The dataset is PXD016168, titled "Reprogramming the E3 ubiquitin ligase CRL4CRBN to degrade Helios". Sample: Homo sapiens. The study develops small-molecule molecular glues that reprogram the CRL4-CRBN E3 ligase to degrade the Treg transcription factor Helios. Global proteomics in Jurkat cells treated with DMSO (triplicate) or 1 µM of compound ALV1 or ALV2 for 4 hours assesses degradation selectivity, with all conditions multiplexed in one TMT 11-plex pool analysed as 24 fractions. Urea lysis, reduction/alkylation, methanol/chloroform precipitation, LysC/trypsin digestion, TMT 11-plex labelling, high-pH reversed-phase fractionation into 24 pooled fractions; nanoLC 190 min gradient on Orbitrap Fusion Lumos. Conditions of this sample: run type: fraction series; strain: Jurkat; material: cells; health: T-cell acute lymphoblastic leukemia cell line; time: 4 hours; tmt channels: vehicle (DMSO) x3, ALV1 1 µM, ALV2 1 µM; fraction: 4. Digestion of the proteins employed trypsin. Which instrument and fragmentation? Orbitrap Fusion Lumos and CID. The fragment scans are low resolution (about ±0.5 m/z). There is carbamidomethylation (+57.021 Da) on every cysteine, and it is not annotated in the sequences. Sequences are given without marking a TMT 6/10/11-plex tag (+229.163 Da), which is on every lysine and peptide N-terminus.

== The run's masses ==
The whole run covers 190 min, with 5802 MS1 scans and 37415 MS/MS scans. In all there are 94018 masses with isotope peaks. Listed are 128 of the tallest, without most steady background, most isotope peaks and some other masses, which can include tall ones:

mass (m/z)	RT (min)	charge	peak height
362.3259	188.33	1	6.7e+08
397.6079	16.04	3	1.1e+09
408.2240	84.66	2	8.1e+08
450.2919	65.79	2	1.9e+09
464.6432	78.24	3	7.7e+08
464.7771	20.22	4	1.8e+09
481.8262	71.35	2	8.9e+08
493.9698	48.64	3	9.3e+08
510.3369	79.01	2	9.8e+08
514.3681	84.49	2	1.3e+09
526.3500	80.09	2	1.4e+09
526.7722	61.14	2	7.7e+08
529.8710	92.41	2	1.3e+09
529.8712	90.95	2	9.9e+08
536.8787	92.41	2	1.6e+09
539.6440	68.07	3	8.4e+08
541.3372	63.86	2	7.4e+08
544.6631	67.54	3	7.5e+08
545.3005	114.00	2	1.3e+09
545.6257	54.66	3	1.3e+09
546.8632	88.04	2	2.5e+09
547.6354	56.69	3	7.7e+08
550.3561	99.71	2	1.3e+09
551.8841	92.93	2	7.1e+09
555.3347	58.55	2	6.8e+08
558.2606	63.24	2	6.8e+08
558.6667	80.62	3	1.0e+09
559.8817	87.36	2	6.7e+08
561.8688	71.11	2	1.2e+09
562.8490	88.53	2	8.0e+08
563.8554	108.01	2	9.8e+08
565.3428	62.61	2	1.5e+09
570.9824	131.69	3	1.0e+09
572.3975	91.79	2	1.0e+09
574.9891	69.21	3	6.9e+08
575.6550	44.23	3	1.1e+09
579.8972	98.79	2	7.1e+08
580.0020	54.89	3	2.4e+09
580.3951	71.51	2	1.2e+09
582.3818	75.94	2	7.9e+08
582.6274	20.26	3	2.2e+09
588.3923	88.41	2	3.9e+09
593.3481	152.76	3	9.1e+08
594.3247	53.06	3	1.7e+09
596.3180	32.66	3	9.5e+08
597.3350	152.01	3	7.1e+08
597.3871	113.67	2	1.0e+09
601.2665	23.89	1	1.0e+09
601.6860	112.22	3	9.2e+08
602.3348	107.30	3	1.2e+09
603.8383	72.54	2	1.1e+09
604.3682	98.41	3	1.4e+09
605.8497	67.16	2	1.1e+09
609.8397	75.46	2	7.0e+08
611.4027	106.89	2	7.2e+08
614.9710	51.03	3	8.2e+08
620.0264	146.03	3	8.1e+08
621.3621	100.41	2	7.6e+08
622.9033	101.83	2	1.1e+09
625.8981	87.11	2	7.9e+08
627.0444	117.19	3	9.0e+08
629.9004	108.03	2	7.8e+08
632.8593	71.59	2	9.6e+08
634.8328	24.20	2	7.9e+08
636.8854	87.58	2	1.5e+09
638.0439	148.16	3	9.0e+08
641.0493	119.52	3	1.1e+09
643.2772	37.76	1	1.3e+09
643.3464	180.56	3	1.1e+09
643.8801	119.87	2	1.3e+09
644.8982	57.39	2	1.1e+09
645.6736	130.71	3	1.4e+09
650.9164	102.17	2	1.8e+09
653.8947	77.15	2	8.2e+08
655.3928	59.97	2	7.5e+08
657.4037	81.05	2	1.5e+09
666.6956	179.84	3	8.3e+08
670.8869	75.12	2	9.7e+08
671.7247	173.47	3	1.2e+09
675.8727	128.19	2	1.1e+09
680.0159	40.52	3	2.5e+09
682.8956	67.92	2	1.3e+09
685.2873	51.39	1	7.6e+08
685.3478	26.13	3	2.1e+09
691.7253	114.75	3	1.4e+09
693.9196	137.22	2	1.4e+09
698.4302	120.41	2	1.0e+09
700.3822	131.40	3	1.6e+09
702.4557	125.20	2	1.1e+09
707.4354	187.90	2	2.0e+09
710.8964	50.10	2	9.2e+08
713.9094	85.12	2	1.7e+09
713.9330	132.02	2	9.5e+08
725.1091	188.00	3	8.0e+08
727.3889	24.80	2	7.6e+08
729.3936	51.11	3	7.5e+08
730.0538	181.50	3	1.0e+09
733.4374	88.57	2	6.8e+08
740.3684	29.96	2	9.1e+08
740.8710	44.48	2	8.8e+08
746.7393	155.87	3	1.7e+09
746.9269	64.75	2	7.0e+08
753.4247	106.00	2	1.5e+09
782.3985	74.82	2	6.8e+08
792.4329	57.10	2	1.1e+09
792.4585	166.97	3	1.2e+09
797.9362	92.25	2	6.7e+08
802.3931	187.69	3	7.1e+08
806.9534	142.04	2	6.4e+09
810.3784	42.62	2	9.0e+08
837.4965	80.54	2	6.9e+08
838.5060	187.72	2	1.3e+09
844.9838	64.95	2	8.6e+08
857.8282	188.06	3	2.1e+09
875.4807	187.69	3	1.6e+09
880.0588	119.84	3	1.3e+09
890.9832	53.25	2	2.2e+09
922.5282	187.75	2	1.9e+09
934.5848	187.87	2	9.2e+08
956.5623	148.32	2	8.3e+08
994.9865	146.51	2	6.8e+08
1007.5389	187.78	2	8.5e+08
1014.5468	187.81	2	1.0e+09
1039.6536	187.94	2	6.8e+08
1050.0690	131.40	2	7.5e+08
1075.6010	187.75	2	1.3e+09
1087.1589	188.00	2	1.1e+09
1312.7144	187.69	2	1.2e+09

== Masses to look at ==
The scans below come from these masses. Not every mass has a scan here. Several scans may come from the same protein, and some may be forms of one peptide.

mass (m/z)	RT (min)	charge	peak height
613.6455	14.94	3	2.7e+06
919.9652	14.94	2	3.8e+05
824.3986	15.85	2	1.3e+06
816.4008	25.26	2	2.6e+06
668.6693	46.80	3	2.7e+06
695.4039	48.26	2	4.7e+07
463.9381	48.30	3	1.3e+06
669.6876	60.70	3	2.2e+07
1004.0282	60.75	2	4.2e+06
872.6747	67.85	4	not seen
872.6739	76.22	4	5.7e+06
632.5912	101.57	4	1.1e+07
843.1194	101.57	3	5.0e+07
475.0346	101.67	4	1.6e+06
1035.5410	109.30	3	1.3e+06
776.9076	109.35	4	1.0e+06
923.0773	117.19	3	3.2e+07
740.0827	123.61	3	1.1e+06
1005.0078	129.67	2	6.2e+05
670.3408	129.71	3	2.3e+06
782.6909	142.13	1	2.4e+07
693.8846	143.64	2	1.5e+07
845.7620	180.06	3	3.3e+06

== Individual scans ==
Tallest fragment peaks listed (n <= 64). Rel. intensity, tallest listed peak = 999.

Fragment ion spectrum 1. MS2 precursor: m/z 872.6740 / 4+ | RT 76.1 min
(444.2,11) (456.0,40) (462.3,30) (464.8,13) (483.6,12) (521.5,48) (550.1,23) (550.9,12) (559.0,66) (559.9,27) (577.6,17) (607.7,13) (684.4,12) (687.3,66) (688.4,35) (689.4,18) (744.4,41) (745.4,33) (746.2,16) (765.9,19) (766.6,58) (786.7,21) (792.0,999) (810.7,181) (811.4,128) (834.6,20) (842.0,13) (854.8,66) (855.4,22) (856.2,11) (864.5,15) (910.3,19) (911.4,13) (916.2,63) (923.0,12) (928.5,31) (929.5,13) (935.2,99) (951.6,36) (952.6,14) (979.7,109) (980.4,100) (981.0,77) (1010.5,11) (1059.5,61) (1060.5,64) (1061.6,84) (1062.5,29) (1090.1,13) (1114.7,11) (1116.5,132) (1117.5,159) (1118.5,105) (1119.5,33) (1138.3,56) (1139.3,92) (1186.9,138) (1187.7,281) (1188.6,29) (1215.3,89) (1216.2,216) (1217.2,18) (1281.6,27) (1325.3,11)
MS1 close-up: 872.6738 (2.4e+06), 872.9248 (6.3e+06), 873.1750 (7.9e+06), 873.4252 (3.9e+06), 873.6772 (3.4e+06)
Marked peaks: no ion series assigned
Top candidate: unknown

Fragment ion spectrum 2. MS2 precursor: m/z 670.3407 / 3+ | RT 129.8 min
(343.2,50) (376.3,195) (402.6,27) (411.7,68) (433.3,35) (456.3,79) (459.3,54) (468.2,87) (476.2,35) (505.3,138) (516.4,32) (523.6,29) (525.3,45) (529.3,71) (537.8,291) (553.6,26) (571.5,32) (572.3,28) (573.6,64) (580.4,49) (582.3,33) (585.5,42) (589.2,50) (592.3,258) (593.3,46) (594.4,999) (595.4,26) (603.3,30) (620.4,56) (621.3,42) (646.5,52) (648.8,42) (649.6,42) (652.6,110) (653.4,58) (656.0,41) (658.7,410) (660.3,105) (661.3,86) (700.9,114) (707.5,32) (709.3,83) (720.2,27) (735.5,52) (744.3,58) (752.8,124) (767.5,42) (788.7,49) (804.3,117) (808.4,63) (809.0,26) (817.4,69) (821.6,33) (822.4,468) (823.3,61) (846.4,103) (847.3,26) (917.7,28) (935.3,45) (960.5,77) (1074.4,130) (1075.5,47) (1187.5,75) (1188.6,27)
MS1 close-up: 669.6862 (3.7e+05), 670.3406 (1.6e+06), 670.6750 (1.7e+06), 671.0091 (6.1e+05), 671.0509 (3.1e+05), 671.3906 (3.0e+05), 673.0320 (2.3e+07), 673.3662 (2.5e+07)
Marked peaks:
mz,ion
376.3,y1
505.3,y2
592.3,y3
707.5,y4
822.4,y5
411.7,y5++
468.2,y6++
525.3,y7++
582.3,y8++
343.2,b1
529.3,b3
660.3,b4
846.4,b5
960.5,b6
1074.4,b7
537.8,b7++
1187.5,b8
594.4,b8++
709.3,b10++
752.8,b11++
817.4,b12++
804.3,y5-H2O
593.3,y3 M+1
823.3,y5 M+1
847.3,b5 M+1
1075.5,b7 M+1
1188.6,b8 M+1
Top candidate: LGEMWNNLN[Deamidated]DSEK - 98%
From: High mobility group protein B3 (HMGB3, O15347)

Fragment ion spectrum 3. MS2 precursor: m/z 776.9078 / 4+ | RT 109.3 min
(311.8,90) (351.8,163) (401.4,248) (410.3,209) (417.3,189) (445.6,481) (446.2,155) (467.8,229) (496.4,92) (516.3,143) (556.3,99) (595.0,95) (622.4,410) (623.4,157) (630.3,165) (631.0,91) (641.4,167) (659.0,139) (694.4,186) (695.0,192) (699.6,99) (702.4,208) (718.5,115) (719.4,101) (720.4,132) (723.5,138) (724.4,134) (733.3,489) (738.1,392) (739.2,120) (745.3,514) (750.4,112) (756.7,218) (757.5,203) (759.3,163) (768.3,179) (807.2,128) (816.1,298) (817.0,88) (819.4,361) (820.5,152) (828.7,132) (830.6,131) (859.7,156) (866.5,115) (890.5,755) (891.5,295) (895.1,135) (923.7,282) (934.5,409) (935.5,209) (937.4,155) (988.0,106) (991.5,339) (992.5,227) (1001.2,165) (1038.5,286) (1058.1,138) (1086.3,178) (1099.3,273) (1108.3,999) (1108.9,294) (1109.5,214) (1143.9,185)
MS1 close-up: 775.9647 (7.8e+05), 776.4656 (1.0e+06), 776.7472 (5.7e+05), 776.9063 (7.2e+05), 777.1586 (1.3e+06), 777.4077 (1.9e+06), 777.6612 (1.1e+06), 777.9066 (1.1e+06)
Marked peaks:
mz,ion
622.4,y6
311.8,y6++
934.5,y10
467.8,y10++
991.5,y11
496.4,y11++
816.1,y20++
859.7,y21++
895.1,y22++
923.7,y23++
1108.3,y28++
1143.9,y29++
720.4,b5
819.4,b6
890.5,b7
738.1,b15++
830.6,b18++
1001.2,b23++
1086.3,b25++
702.4,b5-H2O
723.5,y17++ or y7
623.4,y6 M+1
820.5,b6 M+1
891.5,b7 M+1
935.5,y10 M+1
992.5,y11 M+1
Top candidate: AGFQSVAPSGGAGASGGAGAAAALGPGGTPGPPVR - 99%
From: SWI/SNF-related matrix-associated actin-dependent regulator of chromatin subfamily D member 1 (SMARCD1, Q96GM5)

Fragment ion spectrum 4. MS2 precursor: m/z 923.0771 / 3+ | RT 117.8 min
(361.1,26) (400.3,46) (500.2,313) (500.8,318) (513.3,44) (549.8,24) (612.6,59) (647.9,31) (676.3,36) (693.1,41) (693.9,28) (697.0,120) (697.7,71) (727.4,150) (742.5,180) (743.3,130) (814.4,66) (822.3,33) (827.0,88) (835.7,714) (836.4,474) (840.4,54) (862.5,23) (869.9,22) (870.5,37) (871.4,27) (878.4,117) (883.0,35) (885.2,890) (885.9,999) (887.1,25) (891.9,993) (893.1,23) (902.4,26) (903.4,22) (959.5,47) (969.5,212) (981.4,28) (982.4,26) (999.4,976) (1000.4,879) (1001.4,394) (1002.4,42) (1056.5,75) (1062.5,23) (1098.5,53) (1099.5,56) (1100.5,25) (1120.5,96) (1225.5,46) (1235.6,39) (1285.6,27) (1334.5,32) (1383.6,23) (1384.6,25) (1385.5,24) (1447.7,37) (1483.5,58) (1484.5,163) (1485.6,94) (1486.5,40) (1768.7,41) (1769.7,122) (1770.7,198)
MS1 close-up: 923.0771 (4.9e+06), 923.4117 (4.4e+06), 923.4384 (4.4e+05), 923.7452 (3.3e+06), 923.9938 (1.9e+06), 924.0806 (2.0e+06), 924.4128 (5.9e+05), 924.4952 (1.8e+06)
Marked peaks:
mz,ion
676.3,y7
902.4,y9
999.4,y10
500.2,y10++
1098.5,y11
549.8,y11++
1383.6,y13
1384.6,b9
1483.5,b10
742.5,b10++
835.7,b11++
1768.7,b12
885.2,b12++
981.4,y10-H2O
1385.5,b9 M+1
Top candidate: YPEDDPDYCVWVPPEGQSGDGR - 90%
From: Kanadaptin (SLC4A1AP, Q9BWU0)

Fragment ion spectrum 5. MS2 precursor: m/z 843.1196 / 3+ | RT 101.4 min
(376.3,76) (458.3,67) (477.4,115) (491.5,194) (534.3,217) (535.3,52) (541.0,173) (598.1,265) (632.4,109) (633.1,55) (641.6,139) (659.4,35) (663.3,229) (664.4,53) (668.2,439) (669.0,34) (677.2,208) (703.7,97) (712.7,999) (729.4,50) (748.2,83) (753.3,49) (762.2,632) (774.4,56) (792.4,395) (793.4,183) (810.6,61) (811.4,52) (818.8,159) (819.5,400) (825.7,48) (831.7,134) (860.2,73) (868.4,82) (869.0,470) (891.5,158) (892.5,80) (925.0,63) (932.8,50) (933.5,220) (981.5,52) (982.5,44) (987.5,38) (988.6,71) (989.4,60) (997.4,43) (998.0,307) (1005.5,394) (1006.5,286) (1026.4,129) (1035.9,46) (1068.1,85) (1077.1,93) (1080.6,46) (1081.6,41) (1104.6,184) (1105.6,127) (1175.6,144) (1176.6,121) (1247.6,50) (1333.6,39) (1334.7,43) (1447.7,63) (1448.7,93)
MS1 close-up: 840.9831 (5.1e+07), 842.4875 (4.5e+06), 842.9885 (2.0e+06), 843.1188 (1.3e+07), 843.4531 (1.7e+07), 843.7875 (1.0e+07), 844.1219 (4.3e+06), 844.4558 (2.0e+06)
Marked peaks:
mz,ion
376.3,y1
477.4,y2
534.3,y3
663.3,y4
792.4,y5
891.5,y6
1005.5,y7
1104.6,y8
1175.6,y9
1333.6,y11
1447.7,y12
458.3,b2
729.4,b5
981.5,b7
491.5,b7++
1080.6,b8
541.0,b8++
598.1,b9++
641.6,b10++
677.2,b11++
712.7,b12++
762.2,b13++
818.8,b14++
868.4,b15++
933.5,b16++
997.4,b17++
987.5,y7-H2O
632.4,b10-H2O++
1334.7,b11-H2O
1026.4,b18++ or y18-H2O++
535.3,y3 M+1
664.4,y4 M+1
793.4,y5 M+1
892.5,y6 M+1
1006.5,y7 M+1
1105.6,y8 M+1
Top candidate: IDSIADHVNSAAVNVEEGTK - 99%
From: Syntaxin-17 (STX17, P56962)

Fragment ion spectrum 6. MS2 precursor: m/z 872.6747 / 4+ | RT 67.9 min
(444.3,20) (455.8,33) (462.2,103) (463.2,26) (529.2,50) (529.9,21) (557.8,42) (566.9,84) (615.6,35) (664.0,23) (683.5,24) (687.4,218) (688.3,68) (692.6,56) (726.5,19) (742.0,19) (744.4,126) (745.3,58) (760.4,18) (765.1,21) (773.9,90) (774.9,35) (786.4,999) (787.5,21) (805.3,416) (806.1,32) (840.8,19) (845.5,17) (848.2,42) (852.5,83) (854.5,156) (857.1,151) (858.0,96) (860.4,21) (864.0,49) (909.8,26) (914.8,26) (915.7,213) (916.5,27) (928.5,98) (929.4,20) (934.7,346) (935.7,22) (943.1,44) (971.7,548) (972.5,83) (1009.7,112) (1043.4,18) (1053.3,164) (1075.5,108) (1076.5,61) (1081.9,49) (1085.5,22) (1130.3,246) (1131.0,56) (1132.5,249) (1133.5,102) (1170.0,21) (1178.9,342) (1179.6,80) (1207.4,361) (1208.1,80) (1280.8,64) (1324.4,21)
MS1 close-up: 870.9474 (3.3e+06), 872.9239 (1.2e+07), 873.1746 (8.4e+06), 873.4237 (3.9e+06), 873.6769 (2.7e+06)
Marked peaks:
mz,ion
943.1,y18++
971.7,y19++
1053.3,y20++
1130.3,y22++
1178.9,y23++
786.4,y23+++
1207.4,y24++
805.3,y24+++
1280.8,y25++
854.5,y25+++
1324.4,y26++
915.7,y27+++
934.7,y28+++
1009.7,y30+++
462.2,b2
687.4,b4
744.4,b5
928.5,b7
1075.5,b8
1132.5,b9
773.9,b13++
463.2,b2 M+1
688.3,b4 M+1
745.3,b5 M+1
929.4,b7 M+1
1076.5,b8 M+1
1133.5,b9 M+1
Top candidate: MTPQGPSM[Oxidation]GPPGYGGNPSVR[Dimethyl]PGLAQSGMDQSR - 70%
From: SWI/SNF-related matrix-associated actin-dependent regulator of chromatin subfamily D member 1 (SMARCD1, Q96GM5), if the peptide is right

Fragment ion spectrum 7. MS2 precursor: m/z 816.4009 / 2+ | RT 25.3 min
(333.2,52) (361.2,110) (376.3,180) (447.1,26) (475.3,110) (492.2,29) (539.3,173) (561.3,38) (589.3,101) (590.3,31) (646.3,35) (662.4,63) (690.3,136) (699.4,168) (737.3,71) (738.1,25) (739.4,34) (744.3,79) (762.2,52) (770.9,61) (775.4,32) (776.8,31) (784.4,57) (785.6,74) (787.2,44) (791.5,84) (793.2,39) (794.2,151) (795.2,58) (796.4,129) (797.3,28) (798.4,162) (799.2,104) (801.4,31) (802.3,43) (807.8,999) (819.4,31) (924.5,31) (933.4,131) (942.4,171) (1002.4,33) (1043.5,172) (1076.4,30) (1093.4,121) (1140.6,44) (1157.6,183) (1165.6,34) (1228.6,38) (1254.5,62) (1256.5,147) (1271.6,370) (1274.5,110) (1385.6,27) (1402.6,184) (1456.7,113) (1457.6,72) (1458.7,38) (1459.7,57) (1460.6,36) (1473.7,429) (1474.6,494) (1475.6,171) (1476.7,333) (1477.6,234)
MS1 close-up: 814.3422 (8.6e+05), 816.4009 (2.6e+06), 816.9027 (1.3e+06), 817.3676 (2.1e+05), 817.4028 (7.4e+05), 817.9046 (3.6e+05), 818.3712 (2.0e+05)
Marked peaks:
mz,ion
376.3,y1
539.3,y2
699.4,y3
942.4,y5
1043.5,y6
1157.6,y7
1271.6,y8
361.2,b1
475.3,b2
589.3,b3
690.3,b4
819.4,b5
933.4,b6
1093.4,b7
1256.5,b8
796.4,y4-NH3
924.5,y5-H2O
1254.5,y8-NH3
801.4,b5-H2O
802.3,b5-NH3
1076.4,b7-NH3
333.2,a1
561.3,a3
662.4,a4
1228.6,a8
807.8,p-H2O++
590.3,b3 M+1
797.3,y4-NH3 M+1
Top candidate: MNNTENCYK - 99%
From: Gamma-tubulin complex component 3 (TUBGCP3, Q96CW5)

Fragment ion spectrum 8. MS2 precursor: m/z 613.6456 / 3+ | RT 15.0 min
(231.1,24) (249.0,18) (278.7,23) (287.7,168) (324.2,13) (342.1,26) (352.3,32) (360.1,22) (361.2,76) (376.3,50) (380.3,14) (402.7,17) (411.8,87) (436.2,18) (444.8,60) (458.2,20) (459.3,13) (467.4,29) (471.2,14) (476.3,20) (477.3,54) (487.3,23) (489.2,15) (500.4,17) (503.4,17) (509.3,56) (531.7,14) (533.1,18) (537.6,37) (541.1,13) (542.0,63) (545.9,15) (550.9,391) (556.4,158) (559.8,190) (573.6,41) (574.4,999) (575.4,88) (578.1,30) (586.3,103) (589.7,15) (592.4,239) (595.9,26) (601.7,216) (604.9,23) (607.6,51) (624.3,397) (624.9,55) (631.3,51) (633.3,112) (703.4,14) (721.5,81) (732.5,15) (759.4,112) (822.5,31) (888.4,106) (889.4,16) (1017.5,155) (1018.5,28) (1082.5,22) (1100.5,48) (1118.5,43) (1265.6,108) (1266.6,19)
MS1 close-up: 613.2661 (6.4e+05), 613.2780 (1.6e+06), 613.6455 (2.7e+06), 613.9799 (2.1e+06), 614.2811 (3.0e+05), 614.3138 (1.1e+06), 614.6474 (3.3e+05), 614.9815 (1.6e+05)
Marked peaks:
mz,ion
376.3,y1
477.3,y2
574.4,y3
287.7,y3++
721.5,y4
361.2,y4++
822.5,y5
411.8,y5++
604.9,y8++
631.3,b4
759.4,b5
888.4,b6
444.8,b6++
1017.5,b7
509.3,b7++
1118.5,b8
559.8,b8++
1265.6,b9
633.3,b9++
556.4,y3-H2O
467.4,y6-H2O++
595.9,y8-H2O++
1100.5,b8-H2O
550.9,b8-H2O++
624.3,b9-H2O++
575.4,y3 M+1
889.4,b6 M+1
1018.5,b7 M+1
1266.6,b9 M+1
Top candidate: TGDQQEETM[Oxidation]PTK - 99%
From: Mitotic checkpoint serine/threonine-protein kinase BUB1 beta (BUB1B, O60566)

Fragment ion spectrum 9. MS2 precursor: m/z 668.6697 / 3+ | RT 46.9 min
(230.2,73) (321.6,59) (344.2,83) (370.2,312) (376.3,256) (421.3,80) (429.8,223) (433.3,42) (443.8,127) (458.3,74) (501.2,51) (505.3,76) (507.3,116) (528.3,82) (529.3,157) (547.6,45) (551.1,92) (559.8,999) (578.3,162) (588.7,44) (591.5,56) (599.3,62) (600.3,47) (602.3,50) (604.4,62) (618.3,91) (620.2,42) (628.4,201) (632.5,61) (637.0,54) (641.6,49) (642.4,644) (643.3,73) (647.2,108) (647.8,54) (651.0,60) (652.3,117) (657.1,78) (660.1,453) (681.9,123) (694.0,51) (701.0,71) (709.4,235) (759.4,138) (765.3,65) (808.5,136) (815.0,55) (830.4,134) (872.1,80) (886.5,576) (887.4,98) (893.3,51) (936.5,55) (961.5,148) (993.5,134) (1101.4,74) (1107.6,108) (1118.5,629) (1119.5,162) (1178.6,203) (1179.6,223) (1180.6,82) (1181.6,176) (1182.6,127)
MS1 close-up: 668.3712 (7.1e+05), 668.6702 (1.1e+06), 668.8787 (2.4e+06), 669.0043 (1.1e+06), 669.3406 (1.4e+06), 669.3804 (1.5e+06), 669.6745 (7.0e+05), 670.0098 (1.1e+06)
Marked peaks:
mz,ion
376.3,y3
618.3,y5
765.3,y6
893.3,y7
1118.5,y9
559.8,y9++
681.9,y11++
528.3,b3
642.4,b4
370.2,b5++
886.5,b6
443.8,b6++
694.0,b10++
815.0,b12++
872.1,b13++
643.3,b4 M+1
887.4,b6 M+1
1119.5,y9 M+1
Top candidate: GLQNPFPQQM[Oxidation]QNNSR - 99%
From: Mitotic checkpoint serine/threonine-protein kinase BUB1 beta (BUB1B, O60566)

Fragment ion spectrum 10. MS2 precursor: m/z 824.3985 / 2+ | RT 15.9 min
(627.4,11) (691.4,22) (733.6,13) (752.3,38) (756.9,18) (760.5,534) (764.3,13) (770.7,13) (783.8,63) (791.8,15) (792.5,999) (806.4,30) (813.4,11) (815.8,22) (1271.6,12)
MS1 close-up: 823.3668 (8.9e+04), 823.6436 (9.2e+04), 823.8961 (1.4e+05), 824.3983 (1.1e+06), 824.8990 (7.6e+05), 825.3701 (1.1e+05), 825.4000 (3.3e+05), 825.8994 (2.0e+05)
Marked peaks: no ion series assigned
Top candidate: M[Oxidation]NNTENCYK - 90%
From: Gamma-tubulin complex component 3 (TUBGCP3, Q96CW5)

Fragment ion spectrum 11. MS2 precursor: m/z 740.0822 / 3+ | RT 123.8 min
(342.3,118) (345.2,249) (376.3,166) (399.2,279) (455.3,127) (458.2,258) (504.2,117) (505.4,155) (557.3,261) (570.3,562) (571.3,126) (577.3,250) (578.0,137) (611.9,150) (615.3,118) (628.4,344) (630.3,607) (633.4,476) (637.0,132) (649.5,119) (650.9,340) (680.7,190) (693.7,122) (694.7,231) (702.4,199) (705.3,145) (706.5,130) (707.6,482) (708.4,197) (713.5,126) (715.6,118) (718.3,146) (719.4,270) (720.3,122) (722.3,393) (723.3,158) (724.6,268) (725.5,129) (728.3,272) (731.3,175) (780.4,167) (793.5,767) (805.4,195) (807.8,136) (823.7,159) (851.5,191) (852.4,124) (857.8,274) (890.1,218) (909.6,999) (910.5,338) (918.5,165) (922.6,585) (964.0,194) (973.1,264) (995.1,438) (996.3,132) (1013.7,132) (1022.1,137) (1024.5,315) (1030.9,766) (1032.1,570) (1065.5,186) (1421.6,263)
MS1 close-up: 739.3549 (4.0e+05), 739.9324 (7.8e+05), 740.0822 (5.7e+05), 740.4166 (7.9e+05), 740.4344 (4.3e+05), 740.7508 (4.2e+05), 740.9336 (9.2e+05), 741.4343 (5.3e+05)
Marked peaks:
mz,ion
504.2,y4
633.4,y5
805.4,y7
918.5,y8
1065.5,y9
1421.6,y12
890.1,y13++
399.2,b3++
577.3,b6++
650.9,b7++
707.6,b8++
793.5,b10++
922.6,b12++
973.1,b13++
615.3,y5-H2O
731.3,y6-NH3
964.0,b13-H2O++
1013.7,b14-H2O++
Top candidate: PIKPMQFLGDEETVR - 99%
From: Phosphoglycerate mutase 1 (PGAM1, P18669)

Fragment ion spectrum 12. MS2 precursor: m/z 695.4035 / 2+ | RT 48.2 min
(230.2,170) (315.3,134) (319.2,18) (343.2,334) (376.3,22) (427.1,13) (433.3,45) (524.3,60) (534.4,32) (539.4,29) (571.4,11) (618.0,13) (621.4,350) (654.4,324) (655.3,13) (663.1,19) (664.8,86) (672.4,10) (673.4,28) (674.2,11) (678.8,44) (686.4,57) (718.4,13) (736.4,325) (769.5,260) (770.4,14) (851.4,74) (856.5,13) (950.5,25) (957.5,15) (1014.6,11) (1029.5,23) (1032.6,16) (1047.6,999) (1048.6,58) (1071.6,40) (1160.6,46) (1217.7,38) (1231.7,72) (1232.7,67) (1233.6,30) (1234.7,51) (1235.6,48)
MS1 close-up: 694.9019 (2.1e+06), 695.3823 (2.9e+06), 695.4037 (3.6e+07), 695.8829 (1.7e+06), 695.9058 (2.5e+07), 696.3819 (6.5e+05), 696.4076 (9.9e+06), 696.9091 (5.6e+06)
Marked peaks:
mz,ion
376.3,y1
433.3,y2
534.4,y3
621.4,y4
736.4,y5
851.4,y6
950.5,y7
1047.6,y8
524.3,y8++
343.2,b1
539.4,b3
654.4,b4
769.5,b5
856.5,b6
957.5,b7
1014.6,b8
718.4,y5-H2O
1029.5,y8-H2O
315.3,a1
686.4,p-H2O++
655.3,b4 M+1
770.4,b5 M+1
1048.6,y8 M+1
Top candidate: LPVDDSTGK - 99%
From: Kanadaptin (SLC4A1AP, Q9BWU0)

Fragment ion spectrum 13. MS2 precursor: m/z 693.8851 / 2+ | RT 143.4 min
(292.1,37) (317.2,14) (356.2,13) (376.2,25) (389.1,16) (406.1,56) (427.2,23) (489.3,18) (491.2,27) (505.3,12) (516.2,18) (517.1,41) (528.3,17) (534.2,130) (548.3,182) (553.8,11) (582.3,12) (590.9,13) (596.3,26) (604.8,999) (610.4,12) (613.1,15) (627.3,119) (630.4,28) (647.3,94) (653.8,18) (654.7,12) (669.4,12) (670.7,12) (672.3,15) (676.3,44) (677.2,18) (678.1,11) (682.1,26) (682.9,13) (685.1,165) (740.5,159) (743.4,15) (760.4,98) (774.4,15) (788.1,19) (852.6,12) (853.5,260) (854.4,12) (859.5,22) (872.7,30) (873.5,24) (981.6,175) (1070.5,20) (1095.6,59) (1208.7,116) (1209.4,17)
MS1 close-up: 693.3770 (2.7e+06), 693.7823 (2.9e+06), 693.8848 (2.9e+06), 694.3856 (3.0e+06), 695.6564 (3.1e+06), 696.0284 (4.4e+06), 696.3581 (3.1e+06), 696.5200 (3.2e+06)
Marked peaks:
mz,ion
292.1,y2
406.1,y3
534.2,y4
647.3,y5
760.4,y6
859.5,y7
627.3,b4
740.5,b5
853.5,b6
981.6,b7
1095.6,b8
1208.7,b9
517.1,y4-NH3
630.4,y5-NH3
685.1,p-H2O++
854.4,b6 M+1
Top candidate: SPNVLLQNLC - 99%
From: Gamma-tubulin complex component 3 (TUBGCP3, Q96CW5)

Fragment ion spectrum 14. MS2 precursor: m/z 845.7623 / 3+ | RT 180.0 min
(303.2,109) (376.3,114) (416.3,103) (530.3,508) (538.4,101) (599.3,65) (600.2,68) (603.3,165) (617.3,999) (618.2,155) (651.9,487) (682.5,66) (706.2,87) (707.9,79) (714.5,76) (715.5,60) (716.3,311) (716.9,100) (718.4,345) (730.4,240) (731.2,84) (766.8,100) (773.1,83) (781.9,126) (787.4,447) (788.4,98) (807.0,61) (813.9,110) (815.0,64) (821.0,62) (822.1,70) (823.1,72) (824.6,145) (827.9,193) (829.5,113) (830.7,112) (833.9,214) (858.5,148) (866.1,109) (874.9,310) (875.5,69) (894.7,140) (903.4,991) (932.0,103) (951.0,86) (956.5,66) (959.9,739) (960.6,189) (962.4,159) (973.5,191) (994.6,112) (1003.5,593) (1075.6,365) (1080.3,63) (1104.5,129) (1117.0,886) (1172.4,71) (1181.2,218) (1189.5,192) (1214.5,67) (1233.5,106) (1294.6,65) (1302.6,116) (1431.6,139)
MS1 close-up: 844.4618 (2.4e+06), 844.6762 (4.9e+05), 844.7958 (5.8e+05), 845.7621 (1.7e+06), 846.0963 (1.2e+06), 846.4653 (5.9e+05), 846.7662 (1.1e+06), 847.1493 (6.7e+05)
Marked peaks:
mz,ion
303.2,y2
416.3,y3
530.3,y4
617.3,y5
730.4,y6
787.4,y7
858.5,y8
973.5,y9
1104.5,y10
1233.5,y11
603.3,b4
718.4,b5
962.4,b7
1075.6,b8
538.4,b8++
1189.5,b9
1302.6,b10
651.9,b10++
1431.6,b11
716.3,b11++
781.9,b12++
874.9,b14++
903.4,b15++
959.9,b16++
1003.5,b17++
1117.0,b19++
1181.2,b20++
599.3,y5-H2O
600.2,y5-NH3
956.5,y9-NH3
773.1,b12-H2O++
866.1,b14-H2O++
894.7,b15-H2O++
951.0,b16-H2O++
994.6,b17-H2O++
618.2,y5 M+1
731.2,y6 M+1
788.4,y7 M+1
Top candidate: SQSADPFLNLEMDAGISNIQR - 99%
From: Guanine nucleotide exchange factor subunit RIC1 (RIC1, Q4ADV7)

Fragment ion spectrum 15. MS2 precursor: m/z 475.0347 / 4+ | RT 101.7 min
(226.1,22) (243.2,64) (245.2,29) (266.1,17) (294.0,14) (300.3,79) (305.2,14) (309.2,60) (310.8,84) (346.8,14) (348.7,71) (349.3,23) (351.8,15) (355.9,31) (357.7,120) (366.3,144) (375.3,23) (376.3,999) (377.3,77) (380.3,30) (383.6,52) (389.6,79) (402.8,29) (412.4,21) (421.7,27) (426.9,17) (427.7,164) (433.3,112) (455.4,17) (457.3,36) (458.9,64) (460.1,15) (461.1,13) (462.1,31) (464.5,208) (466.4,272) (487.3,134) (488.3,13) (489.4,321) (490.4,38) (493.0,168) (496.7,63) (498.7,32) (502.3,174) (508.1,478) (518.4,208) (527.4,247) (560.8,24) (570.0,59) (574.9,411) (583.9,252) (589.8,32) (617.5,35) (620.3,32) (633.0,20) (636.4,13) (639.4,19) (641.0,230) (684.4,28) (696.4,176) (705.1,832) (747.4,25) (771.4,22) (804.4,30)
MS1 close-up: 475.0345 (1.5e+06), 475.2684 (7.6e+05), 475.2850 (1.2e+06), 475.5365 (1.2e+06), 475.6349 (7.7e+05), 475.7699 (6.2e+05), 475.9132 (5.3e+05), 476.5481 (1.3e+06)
Marked peaks:
mz,ion
376.3,y1
489.4,y2
617.5,y3
366.3,y4++
527.4,b7++
583.9,b8++
641.0,b9++
705.1,b10++
464.5,y6-H2O++
518.4,b7-H2O++
574.9,b8-H2O++
377.3,y1 M+1
490.4,y2 M+1
Top candidate: IHETIETINQLK - 99%
From: SWI/SNF-related matrix-associated actin-dependent regulator of chromatin subfamily D member 1 (SMARCD1, Q96GM5)

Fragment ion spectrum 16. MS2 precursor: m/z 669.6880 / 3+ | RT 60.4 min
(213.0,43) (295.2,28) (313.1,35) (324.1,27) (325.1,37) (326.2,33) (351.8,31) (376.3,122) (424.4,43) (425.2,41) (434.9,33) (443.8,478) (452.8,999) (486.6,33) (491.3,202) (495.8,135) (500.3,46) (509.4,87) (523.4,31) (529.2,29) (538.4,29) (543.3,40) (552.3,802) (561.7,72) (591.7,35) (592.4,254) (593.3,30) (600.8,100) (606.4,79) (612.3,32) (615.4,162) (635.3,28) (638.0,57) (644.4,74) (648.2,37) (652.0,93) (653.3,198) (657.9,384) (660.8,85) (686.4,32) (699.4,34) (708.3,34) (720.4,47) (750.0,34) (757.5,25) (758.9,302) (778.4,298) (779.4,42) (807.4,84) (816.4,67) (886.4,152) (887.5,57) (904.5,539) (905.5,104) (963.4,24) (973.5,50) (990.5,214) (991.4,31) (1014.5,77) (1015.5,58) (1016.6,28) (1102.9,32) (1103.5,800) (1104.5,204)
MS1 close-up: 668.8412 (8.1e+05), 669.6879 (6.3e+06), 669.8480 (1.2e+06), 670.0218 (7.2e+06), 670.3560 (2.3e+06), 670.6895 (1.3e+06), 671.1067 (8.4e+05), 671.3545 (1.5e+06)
Marked peaks:
mz,ion
376.3,y1
491.3,y2
592.4,y3
720.4,y4
807.4,y5
904.5,y6
452.8,y6++
509.4,y7++
615.4,y9++
778.4,b5
990.5,b7
495.8,b7++
1103.5,b8
552.3,b8++
600.8,b9++
644.4,b10++
708.3,b11++
758.9,b12++
816.4,b13++
886.4,y6-H2O
543.3,b8-H2O++
635.3,b10-H2O++
593.3,y3 M+1
779.4,b5 M+1
905.5,y6 M+1
991.4,b7 M+1
1104.5,b8 M+1
Top candidate: LTSSCPDLPSQTDK - 99%
From: Syntaxin-17 (STX17, P56962)

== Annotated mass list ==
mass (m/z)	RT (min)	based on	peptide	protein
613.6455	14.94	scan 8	TGDQQEETM[Oxidation]PTK	BUB1B
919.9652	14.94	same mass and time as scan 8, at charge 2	TGDQQEETM[Oxidation]PTK	BUB1B
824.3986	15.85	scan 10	M[Oxidation]NNTENCYK	TUBGCP3
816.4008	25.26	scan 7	MNNTENCYK	TUBGCP3
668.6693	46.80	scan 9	GLQNPFPQQM[Oxidation]QNNSR	BUB1B
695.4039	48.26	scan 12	LPVDDSTGK	SLC4A1AP
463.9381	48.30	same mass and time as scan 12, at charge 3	LPVDDSTGK	SLC4A1AP
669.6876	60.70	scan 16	LTSSCPDLPSQTDK	STX17
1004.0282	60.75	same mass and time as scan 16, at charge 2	LTSSCPDLPSQTDK	STX17
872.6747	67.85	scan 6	MTPQGPSM[Oxidation]GPPGYGGNPSVR[Dimethyl]PGLAQSGMDQSR (uncertain)	SMARCD1, if the peptide is right
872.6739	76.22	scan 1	no label	-
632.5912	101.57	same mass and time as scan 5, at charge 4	IDSIADHVNSAAVNVEEGTK	STX17
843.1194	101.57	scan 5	IDSIADHVNSAAVNVEEGTK	STX17
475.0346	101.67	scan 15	IHETIETINQLK	SMARCD1
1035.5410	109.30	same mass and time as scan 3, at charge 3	AGFQSVAPSGGAGASGGAGAAAALGPGGTPGPPVR	SMARCD1
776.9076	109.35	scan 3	AGFQSVAPSGGAGASGGAGAAAALGPGGTPGPPVR	SMARCD1
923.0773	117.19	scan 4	YPEDDPDYCVWVPPEGQSGDGR	SLC4A1AP
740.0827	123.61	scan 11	PIKPMQFLGDEETVR	PGAM1
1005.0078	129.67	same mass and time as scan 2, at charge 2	LGEMWNNLN[Deamidated]DSEK	HMGB3
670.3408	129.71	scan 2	LGEMWNNLN[Deamidated]DSEK	HMGB3
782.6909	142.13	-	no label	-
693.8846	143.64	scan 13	SPNVLLQNLC	TUBGCP3
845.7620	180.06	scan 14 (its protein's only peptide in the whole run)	SQSADPFLNLEMDAGISNIQR	RIC1 (rests on one peptide)

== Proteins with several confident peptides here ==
- Scans 3 and 15: 2 peptides of SWI/SNF-related matrix-associated actin-dependent regulator of chromatin subfamily D member 1 (SMARCD1, Q96GM5). These scans cover residues 5-39 and 424-435 of its 515 residues. Scan 6 may belong here too.
- Scans 4 and 12: 2 peptides of Kanadaptin (SLC4A1AP, Q9BWU0). These scans cover residues 349-357 and 712-733 of its 742 residues.
- Scans 5 and 16: 2 peptides of Syntaxin-17 (STX17, P56962). These scans cover residues 200-219 and 286-299 of its 302 residues.
- Scans 7, 10 and 13: 2 peptides of Gamma-tubulin complex component 3 (TUBGCP3, Q96CW5). These scans cover residues 8-17 and 268-276 of its 907 residues.
- Scans 8 and 9: 2 peptides of Mitotic checkpoint serine/threonine-protein kinase BUB1 beta (BUB1B, O60566). These scans cover residues 257-271 and 464-475 of its 1050 residues.